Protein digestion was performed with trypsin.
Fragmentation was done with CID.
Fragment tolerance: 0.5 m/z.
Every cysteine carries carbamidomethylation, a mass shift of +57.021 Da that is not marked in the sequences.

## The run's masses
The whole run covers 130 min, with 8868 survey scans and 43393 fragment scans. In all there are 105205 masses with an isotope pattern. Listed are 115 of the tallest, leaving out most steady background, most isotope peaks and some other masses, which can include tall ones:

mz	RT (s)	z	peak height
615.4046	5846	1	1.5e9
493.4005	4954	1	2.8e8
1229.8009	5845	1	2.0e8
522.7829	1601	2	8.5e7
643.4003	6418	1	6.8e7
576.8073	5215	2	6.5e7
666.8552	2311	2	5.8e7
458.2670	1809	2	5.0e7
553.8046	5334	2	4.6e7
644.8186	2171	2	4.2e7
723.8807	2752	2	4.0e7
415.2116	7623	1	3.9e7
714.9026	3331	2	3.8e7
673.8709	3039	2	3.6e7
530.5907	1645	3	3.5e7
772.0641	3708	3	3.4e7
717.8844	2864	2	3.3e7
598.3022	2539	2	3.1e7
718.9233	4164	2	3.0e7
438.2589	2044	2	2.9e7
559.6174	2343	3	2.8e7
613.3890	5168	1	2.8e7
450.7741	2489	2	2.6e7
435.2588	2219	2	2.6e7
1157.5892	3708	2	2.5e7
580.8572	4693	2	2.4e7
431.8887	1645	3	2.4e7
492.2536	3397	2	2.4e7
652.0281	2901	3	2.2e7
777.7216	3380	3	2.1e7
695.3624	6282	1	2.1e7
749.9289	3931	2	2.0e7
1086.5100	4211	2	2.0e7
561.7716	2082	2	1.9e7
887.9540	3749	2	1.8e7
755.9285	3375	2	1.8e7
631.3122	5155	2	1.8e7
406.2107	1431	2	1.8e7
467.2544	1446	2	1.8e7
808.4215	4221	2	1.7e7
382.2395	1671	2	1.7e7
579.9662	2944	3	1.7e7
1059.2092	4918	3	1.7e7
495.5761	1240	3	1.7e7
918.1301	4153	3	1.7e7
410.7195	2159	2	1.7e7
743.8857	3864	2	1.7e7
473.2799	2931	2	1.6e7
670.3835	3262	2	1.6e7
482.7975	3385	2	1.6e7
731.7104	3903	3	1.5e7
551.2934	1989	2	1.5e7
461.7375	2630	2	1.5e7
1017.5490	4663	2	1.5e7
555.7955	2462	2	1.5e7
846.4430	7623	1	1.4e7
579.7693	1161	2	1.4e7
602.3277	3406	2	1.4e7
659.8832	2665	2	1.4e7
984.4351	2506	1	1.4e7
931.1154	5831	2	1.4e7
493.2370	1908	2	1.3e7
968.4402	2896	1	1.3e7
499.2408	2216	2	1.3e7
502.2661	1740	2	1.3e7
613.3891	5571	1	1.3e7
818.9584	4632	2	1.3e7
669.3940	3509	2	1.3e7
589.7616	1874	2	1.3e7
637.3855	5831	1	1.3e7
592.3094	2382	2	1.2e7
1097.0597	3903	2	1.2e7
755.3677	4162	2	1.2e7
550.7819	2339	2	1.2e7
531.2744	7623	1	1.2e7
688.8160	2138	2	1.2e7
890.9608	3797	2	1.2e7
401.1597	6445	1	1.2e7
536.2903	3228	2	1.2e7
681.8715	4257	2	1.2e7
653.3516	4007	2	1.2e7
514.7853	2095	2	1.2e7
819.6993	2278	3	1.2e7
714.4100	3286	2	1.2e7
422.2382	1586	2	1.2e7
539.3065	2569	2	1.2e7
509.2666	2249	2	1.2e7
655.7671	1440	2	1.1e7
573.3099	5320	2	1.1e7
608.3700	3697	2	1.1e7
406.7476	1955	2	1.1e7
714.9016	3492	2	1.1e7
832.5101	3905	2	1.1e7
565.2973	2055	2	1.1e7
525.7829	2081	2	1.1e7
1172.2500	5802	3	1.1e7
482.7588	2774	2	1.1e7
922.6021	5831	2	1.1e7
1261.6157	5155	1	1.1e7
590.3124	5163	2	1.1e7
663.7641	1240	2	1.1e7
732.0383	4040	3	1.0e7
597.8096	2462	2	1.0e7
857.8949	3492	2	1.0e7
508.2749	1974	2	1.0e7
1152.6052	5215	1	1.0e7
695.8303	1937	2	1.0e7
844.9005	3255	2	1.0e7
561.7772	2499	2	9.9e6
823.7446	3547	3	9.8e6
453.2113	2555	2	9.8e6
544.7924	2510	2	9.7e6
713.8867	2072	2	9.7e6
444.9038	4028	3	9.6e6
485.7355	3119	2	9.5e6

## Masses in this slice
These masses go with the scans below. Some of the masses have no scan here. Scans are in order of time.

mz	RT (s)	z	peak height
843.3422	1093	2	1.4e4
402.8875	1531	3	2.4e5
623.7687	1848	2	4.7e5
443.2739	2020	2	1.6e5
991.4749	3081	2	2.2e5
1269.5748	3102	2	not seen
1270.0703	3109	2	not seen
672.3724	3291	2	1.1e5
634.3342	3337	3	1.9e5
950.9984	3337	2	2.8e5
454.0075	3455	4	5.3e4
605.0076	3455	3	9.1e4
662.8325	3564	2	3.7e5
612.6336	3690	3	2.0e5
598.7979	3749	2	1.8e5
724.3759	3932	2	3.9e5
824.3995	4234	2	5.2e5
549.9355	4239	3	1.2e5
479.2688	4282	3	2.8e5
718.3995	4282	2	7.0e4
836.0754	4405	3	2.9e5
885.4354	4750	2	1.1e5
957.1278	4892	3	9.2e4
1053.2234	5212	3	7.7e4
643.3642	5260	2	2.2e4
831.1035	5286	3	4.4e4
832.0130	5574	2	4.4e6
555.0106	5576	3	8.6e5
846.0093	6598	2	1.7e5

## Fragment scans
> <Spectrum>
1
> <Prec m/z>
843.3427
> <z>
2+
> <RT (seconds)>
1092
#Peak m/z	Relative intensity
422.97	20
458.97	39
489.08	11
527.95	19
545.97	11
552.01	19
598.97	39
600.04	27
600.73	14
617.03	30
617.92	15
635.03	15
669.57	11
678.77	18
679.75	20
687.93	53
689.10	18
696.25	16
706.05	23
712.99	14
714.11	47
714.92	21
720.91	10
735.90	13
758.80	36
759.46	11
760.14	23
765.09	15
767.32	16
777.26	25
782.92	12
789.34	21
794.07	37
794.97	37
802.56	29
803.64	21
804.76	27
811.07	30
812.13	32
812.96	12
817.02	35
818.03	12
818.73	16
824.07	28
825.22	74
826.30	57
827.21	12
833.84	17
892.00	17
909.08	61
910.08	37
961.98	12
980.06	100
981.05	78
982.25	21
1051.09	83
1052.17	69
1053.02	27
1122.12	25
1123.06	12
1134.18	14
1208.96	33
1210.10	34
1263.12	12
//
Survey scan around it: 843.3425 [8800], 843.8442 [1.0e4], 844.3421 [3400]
Identified fragments: 422.97 is y3; 552.01 is y4; 794.07 is y6; 909.08 is y7; 980.06 is y8; 1051.09 is y9; 1122.12 is y10; 678.77 is y12++; 714.11 is y13++; 635.03 is b6; 706.05 is b7; 892.00 is b9; 1134.18 is b11; 1263.12 is b12; 458.97 is b4-H2O; 545.97 is b5-H2O; 617.03 is b6-H2O; 617.92 is b6-H2O isotope; 910.08 is y7 isotope; 981.05 is y8 isotope; 1052.17 is y9 isotope; 1123.06 is y10 isotope
Interpretation: EEAM[+15.9949]SAAADNQETM[+15.9949]R
Estimated probability: 0.99

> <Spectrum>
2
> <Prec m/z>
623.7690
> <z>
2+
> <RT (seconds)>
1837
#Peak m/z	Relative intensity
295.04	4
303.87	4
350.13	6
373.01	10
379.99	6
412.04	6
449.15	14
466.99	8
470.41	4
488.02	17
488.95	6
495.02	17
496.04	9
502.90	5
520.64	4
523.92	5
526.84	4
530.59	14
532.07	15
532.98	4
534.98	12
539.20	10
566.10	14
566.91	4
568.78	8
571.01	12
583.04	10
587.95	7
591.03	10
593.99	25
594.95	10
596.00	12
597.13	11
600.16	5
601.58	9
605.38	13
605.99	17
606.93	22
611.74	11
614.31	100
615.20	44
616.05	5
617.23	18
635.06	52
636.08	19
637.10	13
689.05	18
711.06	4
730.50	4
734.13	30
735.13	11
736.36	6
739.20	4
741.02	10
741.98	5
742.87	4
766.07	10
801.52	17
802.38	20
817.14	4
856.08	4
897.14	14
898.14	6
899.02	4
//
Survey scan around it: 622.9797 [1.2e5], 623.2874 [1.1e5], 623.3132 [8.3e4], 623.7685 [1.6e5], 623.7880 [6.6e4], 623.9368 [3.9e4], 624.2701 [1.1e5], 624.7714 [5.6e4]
Identified fragments: 373.01 is y3; 488.02 is y4; 635.06 is y5; 734.13 is y6; 897.14 is y7; 449.15 is y7++; 530.59 is y8++; 350.13 is b3; 495.02 is b4-H2O; 593.99 is b5-H2O; 741.02 is b6-H2O; 856.08 is b7-H2O; 614.31 is p-H2O++; 488.95 is y4 isotope; 594.95 is b5-H2O isotope; 636.08 is y5 isotope; 735.13 is y6 isotope; 741.98 is b6-H2O isotope; 898.14 is y7 isotope
Interpretation: EGYYVM[+15.9949]DPEK
Estimated probability: 0.99

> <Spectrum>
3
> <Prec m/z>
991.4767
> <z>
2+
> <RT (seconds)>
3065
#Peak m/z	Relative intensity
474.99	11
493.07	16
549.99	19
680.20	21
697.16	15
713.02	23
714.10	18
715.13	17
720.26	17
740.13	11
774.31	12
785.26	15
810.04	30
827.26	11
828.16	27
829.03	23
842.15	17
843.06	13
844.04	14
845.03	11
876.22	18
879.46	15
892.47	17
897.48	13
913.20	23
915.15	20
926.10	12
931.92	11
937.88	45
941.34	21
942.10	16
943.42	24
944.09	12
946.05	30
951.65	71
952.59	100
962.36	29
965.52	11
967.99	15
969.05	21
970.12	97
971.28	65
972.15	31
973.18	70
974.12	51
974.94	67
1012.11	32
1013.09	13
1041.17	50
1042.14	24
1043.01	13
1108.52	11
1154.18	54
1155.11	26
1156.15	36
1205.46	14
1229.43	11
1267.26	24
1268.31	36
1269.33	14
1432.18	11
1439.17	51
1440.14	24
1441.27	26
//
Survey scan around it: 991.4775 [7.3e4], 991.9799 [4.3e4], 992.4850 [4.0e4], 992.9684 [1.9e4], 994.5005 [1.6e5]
Identified fragments: 493.07 is y5; 549.99 is y6; 713.02 is y7; 842.15 is y8; 970.12 is y10; 1041.17 is y11; 1154.18 is y12; 1267.26 is y13; 828.16 is b8; 941.34 is b9; 1012.11 is b10; 474.99 is y5-H2O; 697.16 is b7-H2O; 810.04 is b8-H2O; 913.20 is y9 or a9; 971.28 is y10 isotope; 1013.09 is b10 isotope; 1042.14 is y11 isotope; 1155.11 is y12 isotope
Interpretation: EAGQDTIILAGAEYGSGSSR
Estimated probability: 0.90

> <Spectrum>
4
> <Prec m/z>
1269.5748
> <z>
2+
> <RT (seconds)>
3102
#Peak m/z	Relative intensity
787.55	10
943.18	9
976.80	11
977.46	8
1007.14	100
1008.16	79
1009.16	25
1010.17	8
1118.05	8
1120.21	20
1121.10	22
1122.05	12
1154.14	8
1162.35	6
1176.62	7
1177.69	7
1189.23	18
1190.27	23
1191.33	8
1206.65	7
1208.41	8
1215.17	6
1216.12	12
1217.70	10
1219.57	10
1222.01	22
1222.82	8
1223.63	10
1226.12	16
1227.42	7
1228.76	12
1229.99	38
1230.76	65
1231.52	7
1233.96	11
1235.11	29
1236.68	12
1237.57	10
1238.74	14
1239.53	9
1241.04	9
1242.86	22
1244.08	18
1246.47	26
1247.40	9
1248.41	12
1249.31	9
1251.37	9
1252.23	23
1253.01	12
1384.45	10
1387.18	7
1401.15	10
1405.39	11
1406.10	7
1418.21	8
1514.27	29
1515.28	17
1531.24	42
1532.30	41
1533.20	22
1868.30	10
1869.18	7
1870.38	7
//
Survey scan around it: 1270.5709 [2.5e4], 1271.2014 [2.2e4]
Identified fragments: 1007.14 is y9; 1120.21 is y10; 1384.45 is y12; 1176.62 is y20++; 1154.14 is b10; 1418.21 is b12; 1531.24 is b13; 1227.42 is a11; 1008.16 is y9 isotope; 1532.30 is b13 isotope
Interpretation: NAIQNEPEEETYIPDTVDM[+15.9949]ASR
Estimated probability: 0.60

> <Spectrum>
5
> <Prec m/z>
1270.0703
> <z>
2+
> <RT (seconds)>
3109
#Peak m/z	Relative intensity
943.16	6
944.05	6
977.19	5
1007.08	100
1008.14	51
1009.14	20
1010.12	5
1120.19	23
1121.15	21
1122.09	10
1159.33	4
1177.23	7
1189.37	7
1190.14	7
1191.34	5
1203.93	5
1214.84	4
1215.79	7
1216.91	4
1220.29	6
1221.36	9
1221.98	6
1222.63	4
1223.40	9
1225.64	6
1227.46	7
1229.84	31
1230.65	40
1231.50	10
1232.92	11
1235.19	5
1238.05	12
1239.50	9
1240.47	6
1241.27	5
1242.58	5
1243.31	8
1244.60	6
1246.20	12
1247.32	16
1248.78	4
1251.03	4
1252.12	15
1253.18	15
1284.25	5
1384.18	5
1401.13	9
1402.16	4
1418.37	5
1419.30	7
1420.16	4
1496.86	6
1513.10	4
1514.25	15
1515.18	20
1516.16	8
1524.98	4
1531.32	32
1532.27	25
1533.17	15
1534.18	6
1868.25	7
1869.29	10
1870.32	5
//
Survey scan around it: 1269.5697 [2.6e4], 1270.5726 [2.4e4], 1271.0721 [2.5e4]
Identified fragments: nothing assigned
Interpretation: unassigned

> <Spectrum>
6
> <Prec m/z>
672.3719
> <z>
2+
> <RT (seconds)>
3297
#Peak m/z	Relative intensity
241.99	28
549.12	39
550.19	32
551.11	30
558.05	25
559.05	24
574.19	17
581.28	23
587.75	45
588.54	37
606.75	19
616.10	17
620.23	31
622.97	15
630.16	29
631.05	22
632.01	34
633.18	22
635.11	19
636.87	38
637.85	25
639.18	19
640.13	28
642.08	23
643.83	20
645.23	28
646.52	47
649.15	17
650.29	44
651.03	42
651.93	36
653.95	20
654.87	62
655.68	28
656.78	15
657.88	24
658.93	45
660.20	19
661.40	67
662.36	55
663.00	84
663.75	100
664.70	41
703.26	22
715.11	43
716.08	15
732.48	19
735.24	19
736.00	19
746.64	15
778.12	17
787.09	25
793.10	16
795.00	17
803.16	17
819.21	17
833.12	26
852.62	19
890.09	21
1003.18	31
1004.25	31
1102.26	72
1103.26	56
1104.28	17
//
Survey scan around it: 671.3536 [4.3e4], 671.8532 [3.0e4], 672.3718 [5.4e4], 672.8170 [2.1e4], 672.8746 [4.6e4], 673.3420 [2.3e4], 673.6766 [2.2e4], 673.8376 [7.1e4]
Identified fragments: 549.12 is y4; 1003.18 is y8; 1102.26 is y9; 241.99 is b2; 663.00 is p-H2O++; 1103.26 is y9 isotope
Interpretation: IQVNNLICIEK
Estimated probability: 0.98

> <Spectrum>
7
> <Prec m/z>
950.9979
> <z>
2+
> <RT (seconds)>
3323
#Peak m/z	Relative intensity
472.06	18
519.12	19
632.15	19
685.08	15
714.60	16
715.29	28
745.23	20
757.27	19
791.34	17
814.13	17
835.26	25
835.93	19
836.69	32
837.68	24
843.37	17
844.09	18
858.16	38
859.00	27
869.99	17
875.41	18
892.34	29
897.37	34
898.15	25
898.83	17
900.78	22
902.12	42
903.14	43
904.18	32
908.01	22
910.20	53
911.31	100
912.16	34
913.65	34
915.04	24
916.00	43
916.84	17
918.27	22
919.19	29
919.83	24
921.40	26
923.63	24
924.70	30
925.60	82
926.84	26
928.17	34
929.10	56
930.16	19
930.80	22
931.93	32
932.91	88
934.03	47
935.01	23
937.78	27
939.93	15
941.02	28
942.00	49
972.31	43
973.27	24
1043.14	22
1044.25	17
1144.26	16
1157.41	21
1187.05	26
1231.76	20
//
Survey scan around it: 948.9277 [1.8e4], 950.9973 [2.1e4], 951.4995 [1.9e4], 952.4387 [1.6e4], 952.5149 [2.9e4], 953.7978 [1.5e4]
Identified fragments: 519.12 is y5; 632.15 is y6; 745.23 is y7; 972.31 is y10; 1144.26 is y12; 757.27 is b7; 858.16 is b8; 929.10 is b9; 1043.14 is b11; 472.06 is a5; 942.00 is p-H2O++; 930.16 is b9 isotope; 973.27 is y10 isotope; 1044.25 is b11 isotope
Interpretation: VAEAEEQTAGGLLLTEAAK
Estimated probability: 0.90

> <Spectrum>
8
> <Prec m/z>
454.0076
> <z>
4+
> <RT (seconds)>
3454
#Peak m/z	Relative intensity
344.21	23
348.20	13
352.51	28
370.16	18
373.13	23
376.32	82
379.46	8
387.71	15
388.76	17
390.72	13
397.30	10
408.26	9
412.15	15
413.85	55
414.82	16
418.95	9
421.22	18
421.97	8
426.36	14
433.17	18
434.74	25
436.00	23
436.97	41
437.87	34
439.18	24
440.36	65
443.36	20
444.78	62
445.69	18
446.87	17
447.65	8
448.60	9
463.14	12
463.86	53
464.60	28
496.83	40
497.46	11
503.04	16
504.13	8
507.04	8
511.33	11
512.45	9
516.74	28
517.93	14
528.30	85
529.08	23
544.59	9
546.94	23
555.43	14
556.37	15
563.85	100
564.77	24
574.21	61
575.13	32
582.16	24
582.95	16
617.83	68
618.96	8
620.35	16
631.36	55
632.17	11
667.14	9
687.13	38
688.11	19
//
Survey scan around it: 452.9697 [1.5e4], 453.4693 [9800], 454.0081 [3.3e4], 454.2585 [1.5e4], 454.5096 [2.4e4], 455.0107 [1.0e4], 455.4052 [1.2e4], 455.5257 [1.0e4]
Identified fragments: 574.21 is y5; 463.86 is b8++; 528.30 is b9++; 563.85 is b10++; 620.35 is b11++ or y11-H2O++
Interpretation: KKVEAELQEALANLEK
Estimated probability: 0.99

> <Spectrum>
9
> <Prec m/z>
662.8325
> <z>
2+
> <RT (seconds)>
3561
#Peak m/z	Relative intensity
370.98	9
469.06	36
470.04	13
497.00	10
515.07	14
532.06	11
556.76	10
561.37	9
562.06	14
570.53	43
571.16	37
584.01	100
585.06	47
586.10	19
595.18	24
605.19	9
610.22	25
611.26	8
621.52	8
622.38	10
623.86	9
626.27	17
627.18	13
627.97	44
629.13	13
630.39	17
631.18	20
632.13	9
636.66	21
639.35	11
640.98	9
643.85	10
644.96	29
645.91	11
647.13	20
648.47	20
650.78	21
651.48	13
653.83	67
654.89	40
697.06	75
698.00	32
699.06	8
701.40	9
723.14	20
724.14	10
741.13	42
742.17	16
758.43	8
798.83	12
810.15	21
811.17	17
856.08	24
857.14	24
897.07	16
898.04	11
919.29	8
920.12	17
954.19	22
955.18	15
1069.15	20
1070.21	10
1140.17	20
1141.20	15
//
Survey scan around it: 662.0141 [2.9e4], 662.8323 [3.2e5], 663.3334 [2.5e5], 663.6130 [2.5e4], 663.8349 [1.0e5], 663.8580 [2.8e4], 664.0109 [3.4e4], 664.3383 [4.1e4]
Identified fragments: 469.06 is y3; 584.01 is y4; 697.06 is y5; 810.15 is y6; 897.07 is y7; 954.19 is y8; 1069.15 is y9; 1140.17 is y10; 570.53 is y10++; 370.98 is b4; 515.07 is b6; 627.97 is b7; 741.13 is b8; 497.00 is b6-H2O; 723.14 is b8-H2O; 653.83 is p-H2O++; 470.04 is y3 isotope; 585.06 is y4 isotope; 629.13 is b7 isotope; 698.00 is y5 isotope; 724.14 is b8-H2O isotope; 742.17 is b8 isotope; 898.04 is y7 isotope; 955.18 is y8 isotope; 1070.21 is y9 isotope; 1141.20 is y10 isotope
Interpretation: AIADGSLLDFM[+15.9949]R
Estimated probability: 0.99

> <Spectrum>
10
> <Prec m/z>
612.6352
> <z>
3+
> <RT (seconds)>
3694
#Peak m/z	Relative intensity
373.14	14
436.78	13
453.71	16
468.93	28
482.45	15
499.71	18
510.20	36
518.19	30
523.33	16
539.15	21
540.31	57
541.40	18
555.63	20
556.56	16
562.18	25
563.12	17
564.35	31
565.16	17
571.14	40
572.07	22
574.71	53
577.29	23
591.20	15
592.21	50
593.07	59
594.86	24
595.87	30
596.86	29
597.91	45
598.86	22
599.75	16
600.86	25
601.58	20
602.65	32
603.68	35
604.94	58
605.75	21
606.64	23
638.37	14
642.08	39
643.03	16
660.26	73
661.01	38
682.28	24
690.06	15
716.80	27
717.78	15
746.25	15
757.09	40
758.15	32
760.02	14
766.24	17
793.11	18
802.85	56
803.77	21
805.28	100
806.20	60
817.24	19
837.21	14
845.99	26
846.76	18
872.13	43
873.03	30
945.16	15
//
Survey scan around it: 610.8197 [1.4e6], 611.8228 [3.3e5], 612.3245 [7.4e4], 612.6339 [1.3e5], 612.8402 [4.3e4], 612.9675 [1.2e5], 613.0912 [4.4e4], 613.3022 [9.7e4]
Identified fragments: 571.14 is y4; 642.08 is y5; 757.09 is y6; 872.13 is y7; 436.78 is y7++; 510.20 is y8++; 805.28 is y13++; 817.24 is b7; 540.31 is b9++; 597.91 is b10++; 606.64 is p-H2O+++; 643.03 is y5 isotope; 873.03 is y7 isotope
Interpretation: LLKEEFGFDDAFNYK
Estimated probability: 0.99

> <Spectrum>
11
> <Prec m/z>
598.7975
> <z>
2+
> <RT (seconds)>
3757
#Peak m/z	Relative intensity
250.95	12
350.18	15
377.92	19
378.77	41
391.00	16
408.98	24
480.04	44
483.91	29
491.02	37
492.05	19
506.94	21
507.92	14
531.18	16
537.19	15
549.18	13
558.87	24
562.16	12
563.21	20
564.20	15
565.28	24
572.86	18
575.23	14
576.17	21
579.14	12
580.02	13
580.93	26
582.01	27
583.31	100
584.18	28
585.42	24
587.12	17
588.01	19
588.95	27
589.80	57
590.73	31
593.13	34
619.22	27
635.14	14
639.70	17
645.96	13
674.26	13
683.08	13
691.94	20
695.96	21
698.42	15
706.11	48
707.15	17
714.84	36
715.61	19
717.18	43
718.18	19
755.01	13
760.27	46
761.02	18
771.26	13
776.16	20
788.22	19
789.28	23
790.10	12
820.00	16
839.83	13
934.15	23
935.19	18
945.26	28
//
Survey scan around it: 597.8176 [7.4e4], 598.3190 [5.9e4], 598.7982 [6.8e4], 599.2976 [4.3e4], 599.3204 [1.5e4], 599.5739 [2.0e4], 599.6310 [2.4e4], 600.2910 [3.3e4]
Identified fragments: 408.98 is y3; 480.04 is y4; 593.13 is y5; 706.11 is y6; 377.92 is b3; 491.02 is b4; 717.18 is b6; 788.22 is b7; 391.00 is y3-H2O; 589.80 is p-H2O++; 707.15 is y6 isotope; 718.18 is b6 isotope
Interpretation: DFDLILAM[+15.9949]DK
Estimated probability: 0.99

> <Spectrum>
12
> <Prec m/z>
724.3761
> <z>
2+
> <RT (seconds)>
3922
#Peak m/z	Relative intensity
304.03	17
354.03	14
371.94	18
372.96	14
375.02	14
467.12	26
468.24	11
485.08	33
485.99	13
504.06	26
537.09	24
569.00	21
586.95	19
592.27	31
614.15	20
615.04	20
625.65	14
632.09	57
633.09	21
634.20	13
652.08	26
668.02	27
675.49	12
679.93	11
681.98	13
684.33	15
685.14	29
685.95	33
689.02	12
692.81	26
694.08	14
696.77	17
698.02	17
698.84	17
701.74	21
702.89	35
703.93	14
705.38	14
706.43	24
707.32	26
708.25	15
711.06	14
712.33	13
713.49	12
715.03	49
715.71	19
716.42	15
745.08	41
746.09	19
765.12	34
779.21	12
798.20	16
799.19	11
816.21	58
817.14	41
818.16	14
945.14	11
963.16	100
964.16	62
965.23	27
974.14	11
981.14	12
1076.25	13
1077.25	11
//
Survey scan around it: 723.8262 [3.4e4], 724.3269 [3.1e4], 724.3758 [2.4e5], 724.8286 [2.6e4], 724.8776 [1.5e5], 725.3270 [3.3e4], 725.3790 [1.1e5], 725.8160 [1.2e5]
Identified fragments: 304.03 is y2; 375.02 is y3; 504.06 is y4; 745.08 is y6; 816.21 is y7; 963.16 is y8; 1076.25 is y9; 371.94 is b3; 485.08 is b4; 615.04 is y5-NH3; 354.03 is b3-H2O; 467.12 is b4-H2O; 614.15 is b5-H2O; 685.14 is b6-H2O; 632.09 is y5 or b5; 798.20 is b7-H2O or y7-H2O; 715.03 is p-H2O++; 746.09 is y6 isotope; 964.16 is y8 isotope
Interpretation: EELIFALQEAER
Estimated probability: 0.99

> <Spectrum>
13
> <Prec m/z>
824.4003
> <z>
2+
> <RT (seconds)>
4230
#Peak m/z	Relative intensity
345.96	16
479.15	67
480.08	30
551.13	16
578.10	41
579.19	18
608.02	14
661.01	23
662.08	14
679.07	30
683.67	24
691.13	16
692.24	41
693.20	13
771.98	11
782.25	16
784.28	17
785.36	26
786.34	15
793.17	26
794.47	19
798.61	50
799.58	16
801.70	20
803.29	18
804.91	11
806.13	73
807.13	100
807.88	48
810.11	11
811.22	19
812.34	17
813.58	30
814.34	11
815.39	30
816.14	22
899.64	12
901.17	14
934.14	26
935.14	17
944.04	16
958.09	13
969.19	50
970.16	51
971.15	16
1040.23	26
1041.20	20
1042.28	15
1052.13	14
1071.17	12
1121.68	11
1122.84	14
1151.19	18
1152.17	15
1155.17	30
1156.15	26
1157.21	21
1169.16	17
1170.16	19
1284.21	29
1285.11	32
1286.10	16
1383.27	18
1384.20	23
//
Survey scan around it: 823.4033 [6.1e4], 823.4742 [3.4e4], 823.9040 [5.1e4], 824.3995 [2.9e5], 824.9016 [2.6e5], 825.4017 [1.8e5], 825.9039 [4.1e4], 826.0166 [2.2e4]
Identified fragments: 479.15 is y4; 578.10 is y5; 691.13 is y6; 806.13 is y7; 969.19 is y8; 1040.23 is y9; 1155.17 is y10; 1284.21 is y11; 1383.27 is y12; 692.24 is y12++; 608.02 is b5; 679.07 is b6; 1169.16 is b10; 345.96 is b3-H2O; 661.01 is b6-H2O; 1052.13 is b9-H2O; 1151.19 is b10-H2O; 815.39 is p-H2O++; 579.19 is y5 isotope; 1041.20 is y9 isotope; 1152.17 is b10-H2O isotope; 1156.15 is y10 isotope
Interpretation: YTVEDAYDIVNFAK
Estimated probability: 0.99

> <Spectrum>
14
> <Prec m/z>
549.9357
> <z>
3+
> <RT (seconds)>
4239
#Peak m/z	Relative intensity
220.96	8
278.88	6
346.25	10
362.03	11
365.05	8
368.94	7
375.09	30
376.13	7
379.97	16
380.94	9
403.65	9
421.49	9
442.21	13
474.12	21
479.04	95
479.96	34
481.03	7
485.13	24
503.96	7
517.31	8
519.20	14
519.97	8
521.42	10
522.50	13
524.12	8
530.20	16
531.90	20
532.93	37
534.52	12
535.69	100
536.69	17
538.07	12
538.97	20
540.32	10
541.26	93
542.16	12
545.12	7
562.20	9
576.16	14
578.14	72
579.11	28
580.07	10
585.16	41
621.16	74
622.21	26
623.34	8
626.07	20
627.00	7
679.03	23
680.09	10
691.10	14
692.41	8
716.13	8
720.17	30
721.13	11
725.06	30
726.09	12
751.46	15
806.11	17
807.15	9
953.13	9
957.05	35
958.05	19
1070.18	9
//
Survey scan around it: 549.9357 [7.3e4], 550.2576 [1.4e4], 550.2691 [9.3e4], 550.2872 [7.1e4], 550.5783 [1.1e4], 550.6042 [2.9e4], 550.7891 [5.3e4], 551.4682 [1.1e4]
The same neutral mass as scan 13, in a different charge state and at about the same time. Recurring here: that scan's b6, y4, y5, y6, y7 and y12++.
Identified fragments: 365.05 is y3; 479.04 is y4; 578.14 is y5; 691.10 is y6; 806.11 is y7; 403.65 is y7++; 485.13 is y8++; 692.41 is y12++; 679.03 is b6; 421.49 is b7++; 957.05 is b8; 1070.18 is b9; 535.69 is b9++; 585.16 is b10++; 716.13 is b12++; 751.46 is b13++; 576.16 is b10-H2O++; 479.96 is y4 isotope; 579.11 is y5 isotope; 680.09 is b6 isotope; 807.15 is y7 isotope; 958.05 is b8 isotope
Interpretation: YTVEDAYDIVNFAK
Estimated probability: 0.99

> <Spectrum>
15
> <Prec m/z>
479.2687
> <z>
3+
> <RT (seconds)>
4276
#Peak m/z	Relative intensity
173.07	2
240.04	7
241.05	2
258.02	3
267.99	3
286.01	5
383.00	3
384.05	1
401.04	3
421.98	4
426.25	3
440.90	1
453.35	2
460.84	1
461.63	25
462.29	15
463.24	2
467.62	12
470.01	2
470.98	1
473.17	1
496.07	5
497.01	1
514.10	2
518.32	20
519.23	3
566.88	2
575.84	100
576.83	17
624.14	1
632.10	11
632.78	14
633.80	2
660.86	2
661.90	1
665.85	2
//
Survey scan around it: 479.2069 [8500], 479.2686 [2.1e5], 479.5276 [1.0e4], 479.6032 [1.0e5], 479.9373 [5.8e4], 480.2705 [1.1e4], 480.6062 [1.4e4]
Identified fragments: 426.25 is y7++; 461.63 is y8++; 575.84 is y10++; 632.78 is y11++; 421.98 is y11+++; 660.86 is y12++; 286.01 is b3; 401.04 is b4; 267.99 is b3-H2O; 496.07 is b5-H2O; 258.02 is a3; 518.32 is y9++ or b10-H2O++; 497.01 is b5-H2O isotope
Interpretation: DGLDIANLLQHVK
Estimated probability: 0.99

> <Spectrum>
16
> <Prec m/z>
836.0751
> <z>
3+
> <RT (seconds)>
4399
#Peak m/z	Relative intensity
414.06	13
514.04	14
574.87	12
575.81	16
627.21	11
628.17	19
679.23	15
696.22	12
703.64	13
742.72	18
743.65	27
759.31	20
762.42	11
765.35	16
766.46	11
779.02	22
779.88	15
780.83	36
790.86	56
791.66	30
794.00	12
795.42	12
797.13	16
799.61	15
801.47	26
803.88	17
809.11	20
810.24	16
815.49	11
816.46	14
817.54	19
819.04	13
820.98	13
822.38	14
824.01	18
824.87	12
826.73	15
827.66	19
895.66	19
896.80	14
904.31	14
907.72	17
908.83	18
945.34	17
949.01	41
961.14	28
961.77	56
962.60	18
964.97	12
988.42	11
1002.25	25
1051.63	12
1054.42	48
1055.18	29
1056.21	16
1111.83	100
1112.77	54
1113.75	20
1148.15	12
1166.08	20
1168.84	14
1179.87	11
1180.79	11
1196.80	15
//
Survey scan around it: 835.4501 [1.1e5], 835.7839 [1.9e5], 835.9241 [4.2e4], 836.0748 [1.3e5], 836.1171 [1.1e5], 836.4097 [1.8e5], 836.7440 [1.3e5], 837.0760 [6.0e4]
Identified fragments: 762.42 is y13++; 790.86 is y14++; 961.77 is y17++; 1054.42 is y18++; 1111.83 is y19++; 1168.84 is y20++
Interpretation: LGIDWNQVGDQLEDEGVESFKK
Estimated probability: 0.99

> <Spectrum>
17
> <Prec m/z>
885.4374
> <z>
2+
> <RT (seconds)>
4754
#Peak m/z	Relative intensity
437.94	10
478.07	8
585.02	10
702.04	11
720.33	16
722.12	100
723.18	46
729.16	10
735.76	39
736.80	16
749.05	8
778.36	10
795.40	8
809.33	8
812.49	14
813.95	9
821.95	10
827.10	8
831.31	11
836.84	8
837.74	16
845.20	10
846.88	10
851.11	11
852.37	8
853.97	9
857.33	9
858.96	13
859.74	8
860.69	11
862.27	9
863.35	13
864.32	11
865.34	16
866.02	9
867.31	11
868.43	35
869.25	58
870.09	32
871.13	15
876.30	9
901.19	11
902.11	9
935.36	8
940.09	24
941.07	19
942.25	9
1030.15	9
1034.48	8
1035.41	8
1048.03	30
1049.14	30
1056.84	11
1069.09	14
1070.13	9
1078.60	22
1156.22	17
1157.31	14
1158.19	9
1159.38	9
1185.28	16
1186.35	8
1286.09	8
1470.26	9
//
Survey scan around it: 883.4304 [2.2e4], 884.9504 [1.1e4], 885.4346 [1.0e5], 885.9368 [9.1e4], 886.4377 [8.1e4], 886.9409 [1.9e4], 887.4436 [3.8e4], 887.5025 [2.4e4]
Identified fragments: nothing assigned
Interpretation: unknown

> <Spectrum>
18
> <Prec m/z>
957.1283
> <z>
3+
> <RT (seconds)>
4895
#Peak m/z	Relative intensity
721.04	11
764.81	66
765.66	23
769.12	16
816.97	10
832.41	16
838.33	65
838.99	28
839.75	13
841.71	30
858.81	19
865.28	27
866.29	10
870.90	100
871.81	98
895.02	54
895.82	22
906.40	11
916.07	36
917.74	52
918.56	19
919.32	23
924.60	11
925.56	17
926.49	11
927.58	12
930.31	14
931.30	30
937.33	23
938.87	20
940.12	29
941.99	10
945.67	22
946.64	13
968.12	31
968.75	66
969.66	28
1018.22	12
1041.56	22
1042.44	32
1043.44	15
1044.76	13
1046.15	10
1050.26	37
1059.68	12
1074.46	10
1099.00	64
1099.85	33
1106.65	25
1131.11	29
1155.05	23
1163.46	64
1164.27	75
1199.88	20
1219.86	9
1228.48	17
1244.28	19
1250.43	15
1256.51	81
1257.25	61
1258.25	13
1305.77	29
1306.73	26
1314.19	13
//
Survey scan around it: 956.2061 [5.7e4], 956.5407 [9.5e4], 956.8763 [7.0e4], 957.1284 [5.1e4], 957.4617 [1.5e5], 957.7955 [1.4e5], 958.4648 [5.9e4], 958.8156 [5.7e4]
Identified fragments: 764.81 is y14++; 895.02 is y16++; 968.75 is y17++; 1042.44 is y18++; 1099.00 is y19++; 1163.46 is y20++; 1256.51 is y22++; 925.56 is y8-H2O; 838.33 is y15++ or y22+++; 926.49 is y8-H2O isotope
Interpretation: EEVGEENFFLFGAQAEEIAGLREER
Estimated probability: 0.90

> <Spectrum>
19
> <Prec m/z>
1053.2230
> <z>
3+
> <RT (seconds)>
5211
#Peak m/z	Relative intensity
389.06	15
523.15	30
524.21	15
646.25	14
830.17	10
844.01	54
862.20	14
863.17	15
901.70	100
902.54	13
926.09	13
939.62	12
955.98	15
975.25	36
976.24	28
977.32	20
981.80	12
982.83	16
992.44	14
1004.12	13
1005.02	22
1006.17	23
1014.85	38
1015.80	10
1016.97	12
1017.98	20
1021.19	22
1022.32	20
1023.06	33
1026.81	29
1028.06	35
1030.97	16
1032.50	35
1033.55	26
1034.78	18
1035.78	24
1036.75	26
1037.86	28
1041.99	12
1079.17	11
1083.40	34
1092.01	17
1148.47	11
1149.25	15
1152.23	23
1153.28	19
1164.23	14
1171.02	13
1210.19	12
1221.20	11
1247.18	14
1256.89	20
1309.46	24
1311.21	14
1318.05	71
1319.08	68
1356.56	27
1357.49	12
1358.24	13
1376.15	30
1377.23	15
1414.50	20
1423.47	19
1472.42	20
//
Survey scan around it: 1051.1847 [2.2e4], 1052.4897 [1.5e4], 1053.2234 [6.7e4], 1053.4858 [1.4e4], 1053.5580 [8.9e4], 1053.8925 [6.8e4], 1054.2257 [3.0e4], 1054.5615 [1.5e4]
Identified fragments: 389.06 is y3; 646.25 is y6; 862.20 is y8; 844.01 is y17++; 901.70 is y18++; 1032.50 is y20++; 1318.05 is y25++; 1423.47 is y27++; 523.15 is b5; 1356.56 is b12; 1035.78 is b20++; 1092.01 is b21++; 1148.47 is b22++; 1256.89 is b24++; 1023.06 is y20-H2O++; 1376.15 is b27-H2O++; 975.25 is y9 or y19++; 1357.49 is b12 isotope
Interpretation: VNVPIPAQYLNFDPNTGAGTIIDTGTVLTR
Estimated probability: 0.90

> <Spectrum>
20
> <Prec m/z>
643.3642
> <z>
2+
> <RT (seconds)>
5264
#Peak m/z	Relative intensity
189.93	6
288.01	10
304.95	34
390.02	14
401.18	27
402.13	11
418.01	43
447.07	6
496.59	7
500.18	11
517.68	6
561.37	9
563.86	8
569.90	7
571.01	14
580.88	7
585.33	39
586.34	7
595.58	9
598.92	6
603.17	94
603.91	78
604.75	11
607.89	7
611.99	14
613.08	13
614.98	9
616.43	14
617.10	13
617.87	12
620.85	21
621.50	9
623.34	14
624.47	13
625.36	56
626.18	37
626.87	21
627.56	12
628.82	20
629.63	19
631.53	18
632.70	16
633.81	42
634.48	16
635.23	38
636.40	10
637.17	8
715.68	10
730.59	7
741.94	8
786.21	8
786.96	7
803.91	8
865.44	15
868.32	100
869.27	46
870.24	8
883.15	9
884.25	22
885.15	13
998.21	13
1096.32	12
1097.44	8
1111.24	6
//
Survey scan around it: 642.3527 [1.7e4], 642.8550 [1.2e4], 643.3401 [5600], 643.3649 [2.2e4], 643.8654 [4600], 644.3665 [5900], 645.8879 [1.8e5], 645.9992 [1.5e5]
Identified fragments: 288.01 is y2; 401.18 is y3; 500.18 is y4; 868.32 is y8; 189.93 is b1; 304.95 is b2; 418.01 is b3; 786.21 is b7; 390.02 is a3; 634.48 is p-H2O++; 635.23 is p-NH3++; 869.27 is y8 isotope
Interpretation: [+42.0106]-M[+15.9949]DLPSLAVILR
Estimated probability: 0.99

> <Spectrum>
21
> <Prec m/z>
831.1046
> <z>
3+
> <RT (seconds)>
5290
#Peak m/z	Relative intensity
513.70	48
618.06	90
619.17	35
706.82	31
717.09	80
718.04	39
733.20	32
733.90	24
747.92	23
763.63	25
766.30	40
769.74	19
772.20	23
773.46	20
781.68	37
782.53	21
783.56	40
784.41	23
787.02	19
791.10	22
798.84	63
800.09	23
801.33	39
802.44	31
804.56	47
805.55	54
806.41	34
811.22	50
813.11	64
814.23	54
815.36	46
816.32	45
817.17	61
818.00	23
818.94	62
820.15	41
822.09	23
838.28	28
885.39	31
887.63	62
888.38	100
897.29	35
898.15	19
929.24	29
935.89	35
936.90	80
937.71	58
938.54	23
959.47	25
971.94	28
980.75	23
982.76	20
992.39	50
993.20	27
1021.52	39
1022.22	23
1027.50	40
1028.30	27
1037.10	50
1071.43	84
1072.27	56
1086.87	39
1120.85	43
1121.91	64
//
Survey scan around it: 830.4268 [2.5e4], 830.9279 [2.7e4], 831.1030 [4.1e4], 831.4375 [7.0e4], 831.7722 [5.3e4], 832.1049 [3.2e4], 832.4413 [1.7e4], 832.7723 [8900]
Identified fragments: 717.09 is y7; 929.24 is y9; 706.82 is y13++; 763.63 is y14++; 885.39 is y16++; 935.89 is y17++; 992.39 is y18++; 1071.43 is y20++; 1120.85 is y21++; 747.92 is y21+++; 733.20 is b13++; 781.68 is b14++; 838.28 is b15++; 887.63 is b16++; 980.75 is b18++; 1086.87 is b20++; 971.94 is b18-H2O++; 618.06 is y6 or b11++; 718.04 is y7 isotope
Interpretation: SYVSAITDELRDDPLVVSVLDGK
Estimated probability: 0.99

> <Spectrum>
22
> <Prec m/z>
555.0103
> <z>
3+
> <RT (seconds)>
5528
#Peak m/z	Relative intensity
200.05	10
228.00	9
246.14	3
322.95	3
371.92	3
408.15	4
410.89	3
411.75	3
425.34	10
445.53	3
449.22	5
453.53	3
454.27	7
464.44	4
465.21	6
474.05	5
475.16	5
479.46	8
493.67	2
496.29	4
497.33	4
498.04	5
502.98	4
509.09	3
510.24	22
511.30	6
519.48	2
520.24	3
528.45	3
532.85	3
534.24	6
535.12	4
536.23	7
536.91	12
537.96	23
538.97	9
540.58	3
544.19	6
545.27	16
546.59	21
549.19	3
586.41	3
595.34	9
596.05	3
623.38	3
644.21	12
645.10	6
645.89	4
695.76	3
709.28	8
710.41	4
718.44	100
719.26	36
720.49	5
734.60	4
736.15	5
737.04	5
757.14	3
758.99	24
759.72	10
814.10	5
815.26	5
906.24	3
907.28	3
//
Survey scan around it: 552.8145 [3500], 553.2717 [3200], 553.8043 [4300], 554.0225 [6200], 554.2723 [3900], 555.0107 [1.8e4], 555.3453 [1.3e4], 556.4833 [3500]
Identified fragments: 246.14 is y2; 474.05 is y4; 545.27 is y5; 644.21 is y6; 718.44 is y14++; 228.00 is b2; 425.34 is b8++; 510.24 is b10++; 595.34 is b12++; 709.28 is b14++; 758.99 is b15++; 200.05 is a2; 645.10 is y6 isotope
Interpretation: NLPLLGQIGLVADLVK
Estimated probability: 0.99

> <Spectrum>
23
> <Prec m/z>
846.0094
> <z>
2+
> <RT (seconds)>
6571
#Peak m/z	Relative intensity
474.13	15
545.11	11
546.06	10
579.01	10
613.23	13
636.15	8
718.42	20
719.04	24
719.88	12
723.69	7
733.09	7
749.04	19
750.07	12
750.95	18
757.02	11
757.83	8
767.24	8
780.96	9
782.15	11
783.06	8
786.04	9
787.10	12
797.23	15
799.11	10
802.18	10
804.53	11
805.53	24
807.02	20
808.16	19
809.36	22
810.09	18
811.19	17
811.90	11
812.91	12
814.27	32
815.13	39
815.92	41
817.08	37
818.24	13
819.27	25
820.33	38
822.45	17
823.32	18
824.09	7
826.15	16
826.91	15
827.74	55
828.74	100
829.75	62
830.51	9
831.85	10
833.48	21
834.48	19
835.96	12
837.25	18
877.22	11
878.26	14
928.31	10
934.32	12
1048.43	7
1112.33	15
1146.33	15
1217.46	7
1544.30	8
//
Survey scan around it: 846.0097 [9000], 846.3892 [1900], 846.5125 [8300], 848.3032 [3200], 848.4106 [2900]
Identified fragments: 474.13 is y4; 545.11 is y5; 814.27 is y8; 718.42 is y14++; 636.15 is b6; 1217.46 is b12; 837.25 is p-H2O++
Interpretation: [+27.9949]-NLPLLGQIGLVADLVK
Estimated probability: 0.30

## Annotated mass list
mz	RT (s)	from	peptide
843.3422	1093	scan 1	EEAM[+15.9949]SAAADNQETM[+15.9949]R
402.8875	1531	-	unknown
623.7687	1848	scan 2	EGYYVM[+15.9949]DPEK
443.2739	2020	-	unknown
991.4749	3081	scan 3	EAGQDTIILAGAEYGSGSSR
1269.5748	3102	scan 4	NAIQNEPEEETYIPDTVDM[+15.9949]ASR (uncertain)
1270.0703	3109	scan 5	unknown
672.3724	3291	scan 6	IQVNNLICIEK
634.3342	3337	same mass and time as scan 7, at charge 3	VAEAEEQTAGGLLLTEAAK
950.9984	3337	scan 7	VAEAEEQTAGGLLLTEAAK
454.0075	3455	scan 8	KKVEAELQEALANLEK
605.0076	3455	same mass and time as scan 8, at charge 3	KKVEAELQEALANLEK
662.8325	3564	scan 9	AIADGSLLDFM[+15.9949]R
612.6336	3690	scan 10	LLKEEFGFDDAFNYK
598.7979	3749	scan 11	DFDLILAM[+15.9949]DK
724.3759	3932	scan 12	EELIFALQEAER
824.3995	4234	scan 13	YTVEDAYDIVNFAK
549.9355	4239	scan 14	YTVEDAYDIVNFAK
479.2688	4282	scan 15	DGLDIANLLQHVK
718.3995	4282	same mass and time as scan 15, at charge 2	DGLDIANLLQHVK
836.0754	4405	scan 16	LGIDWNQVGDQLEDEGVESFKK
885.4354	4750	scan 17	unknown
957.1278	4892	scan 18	EEVGEENFFLFGAQAEEIAGLREER
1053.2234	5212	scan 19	VNVPIPAQYLNFDPNTGAGTIIDTGTVLTR
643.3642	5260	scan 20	[+42.0106]-M[+15.9949]DLPSLAVILR
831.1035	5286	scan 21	SYVSAITDELRDDPLVVSVLDGK
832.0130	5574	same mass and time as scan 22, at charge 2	NLPLLGQIGLVADLVK
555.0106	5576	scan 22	NLPLLGQIGLVADLVK
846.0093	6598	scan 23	[+27.9949]-NLPLLGQIGLVADLVK (only a guess)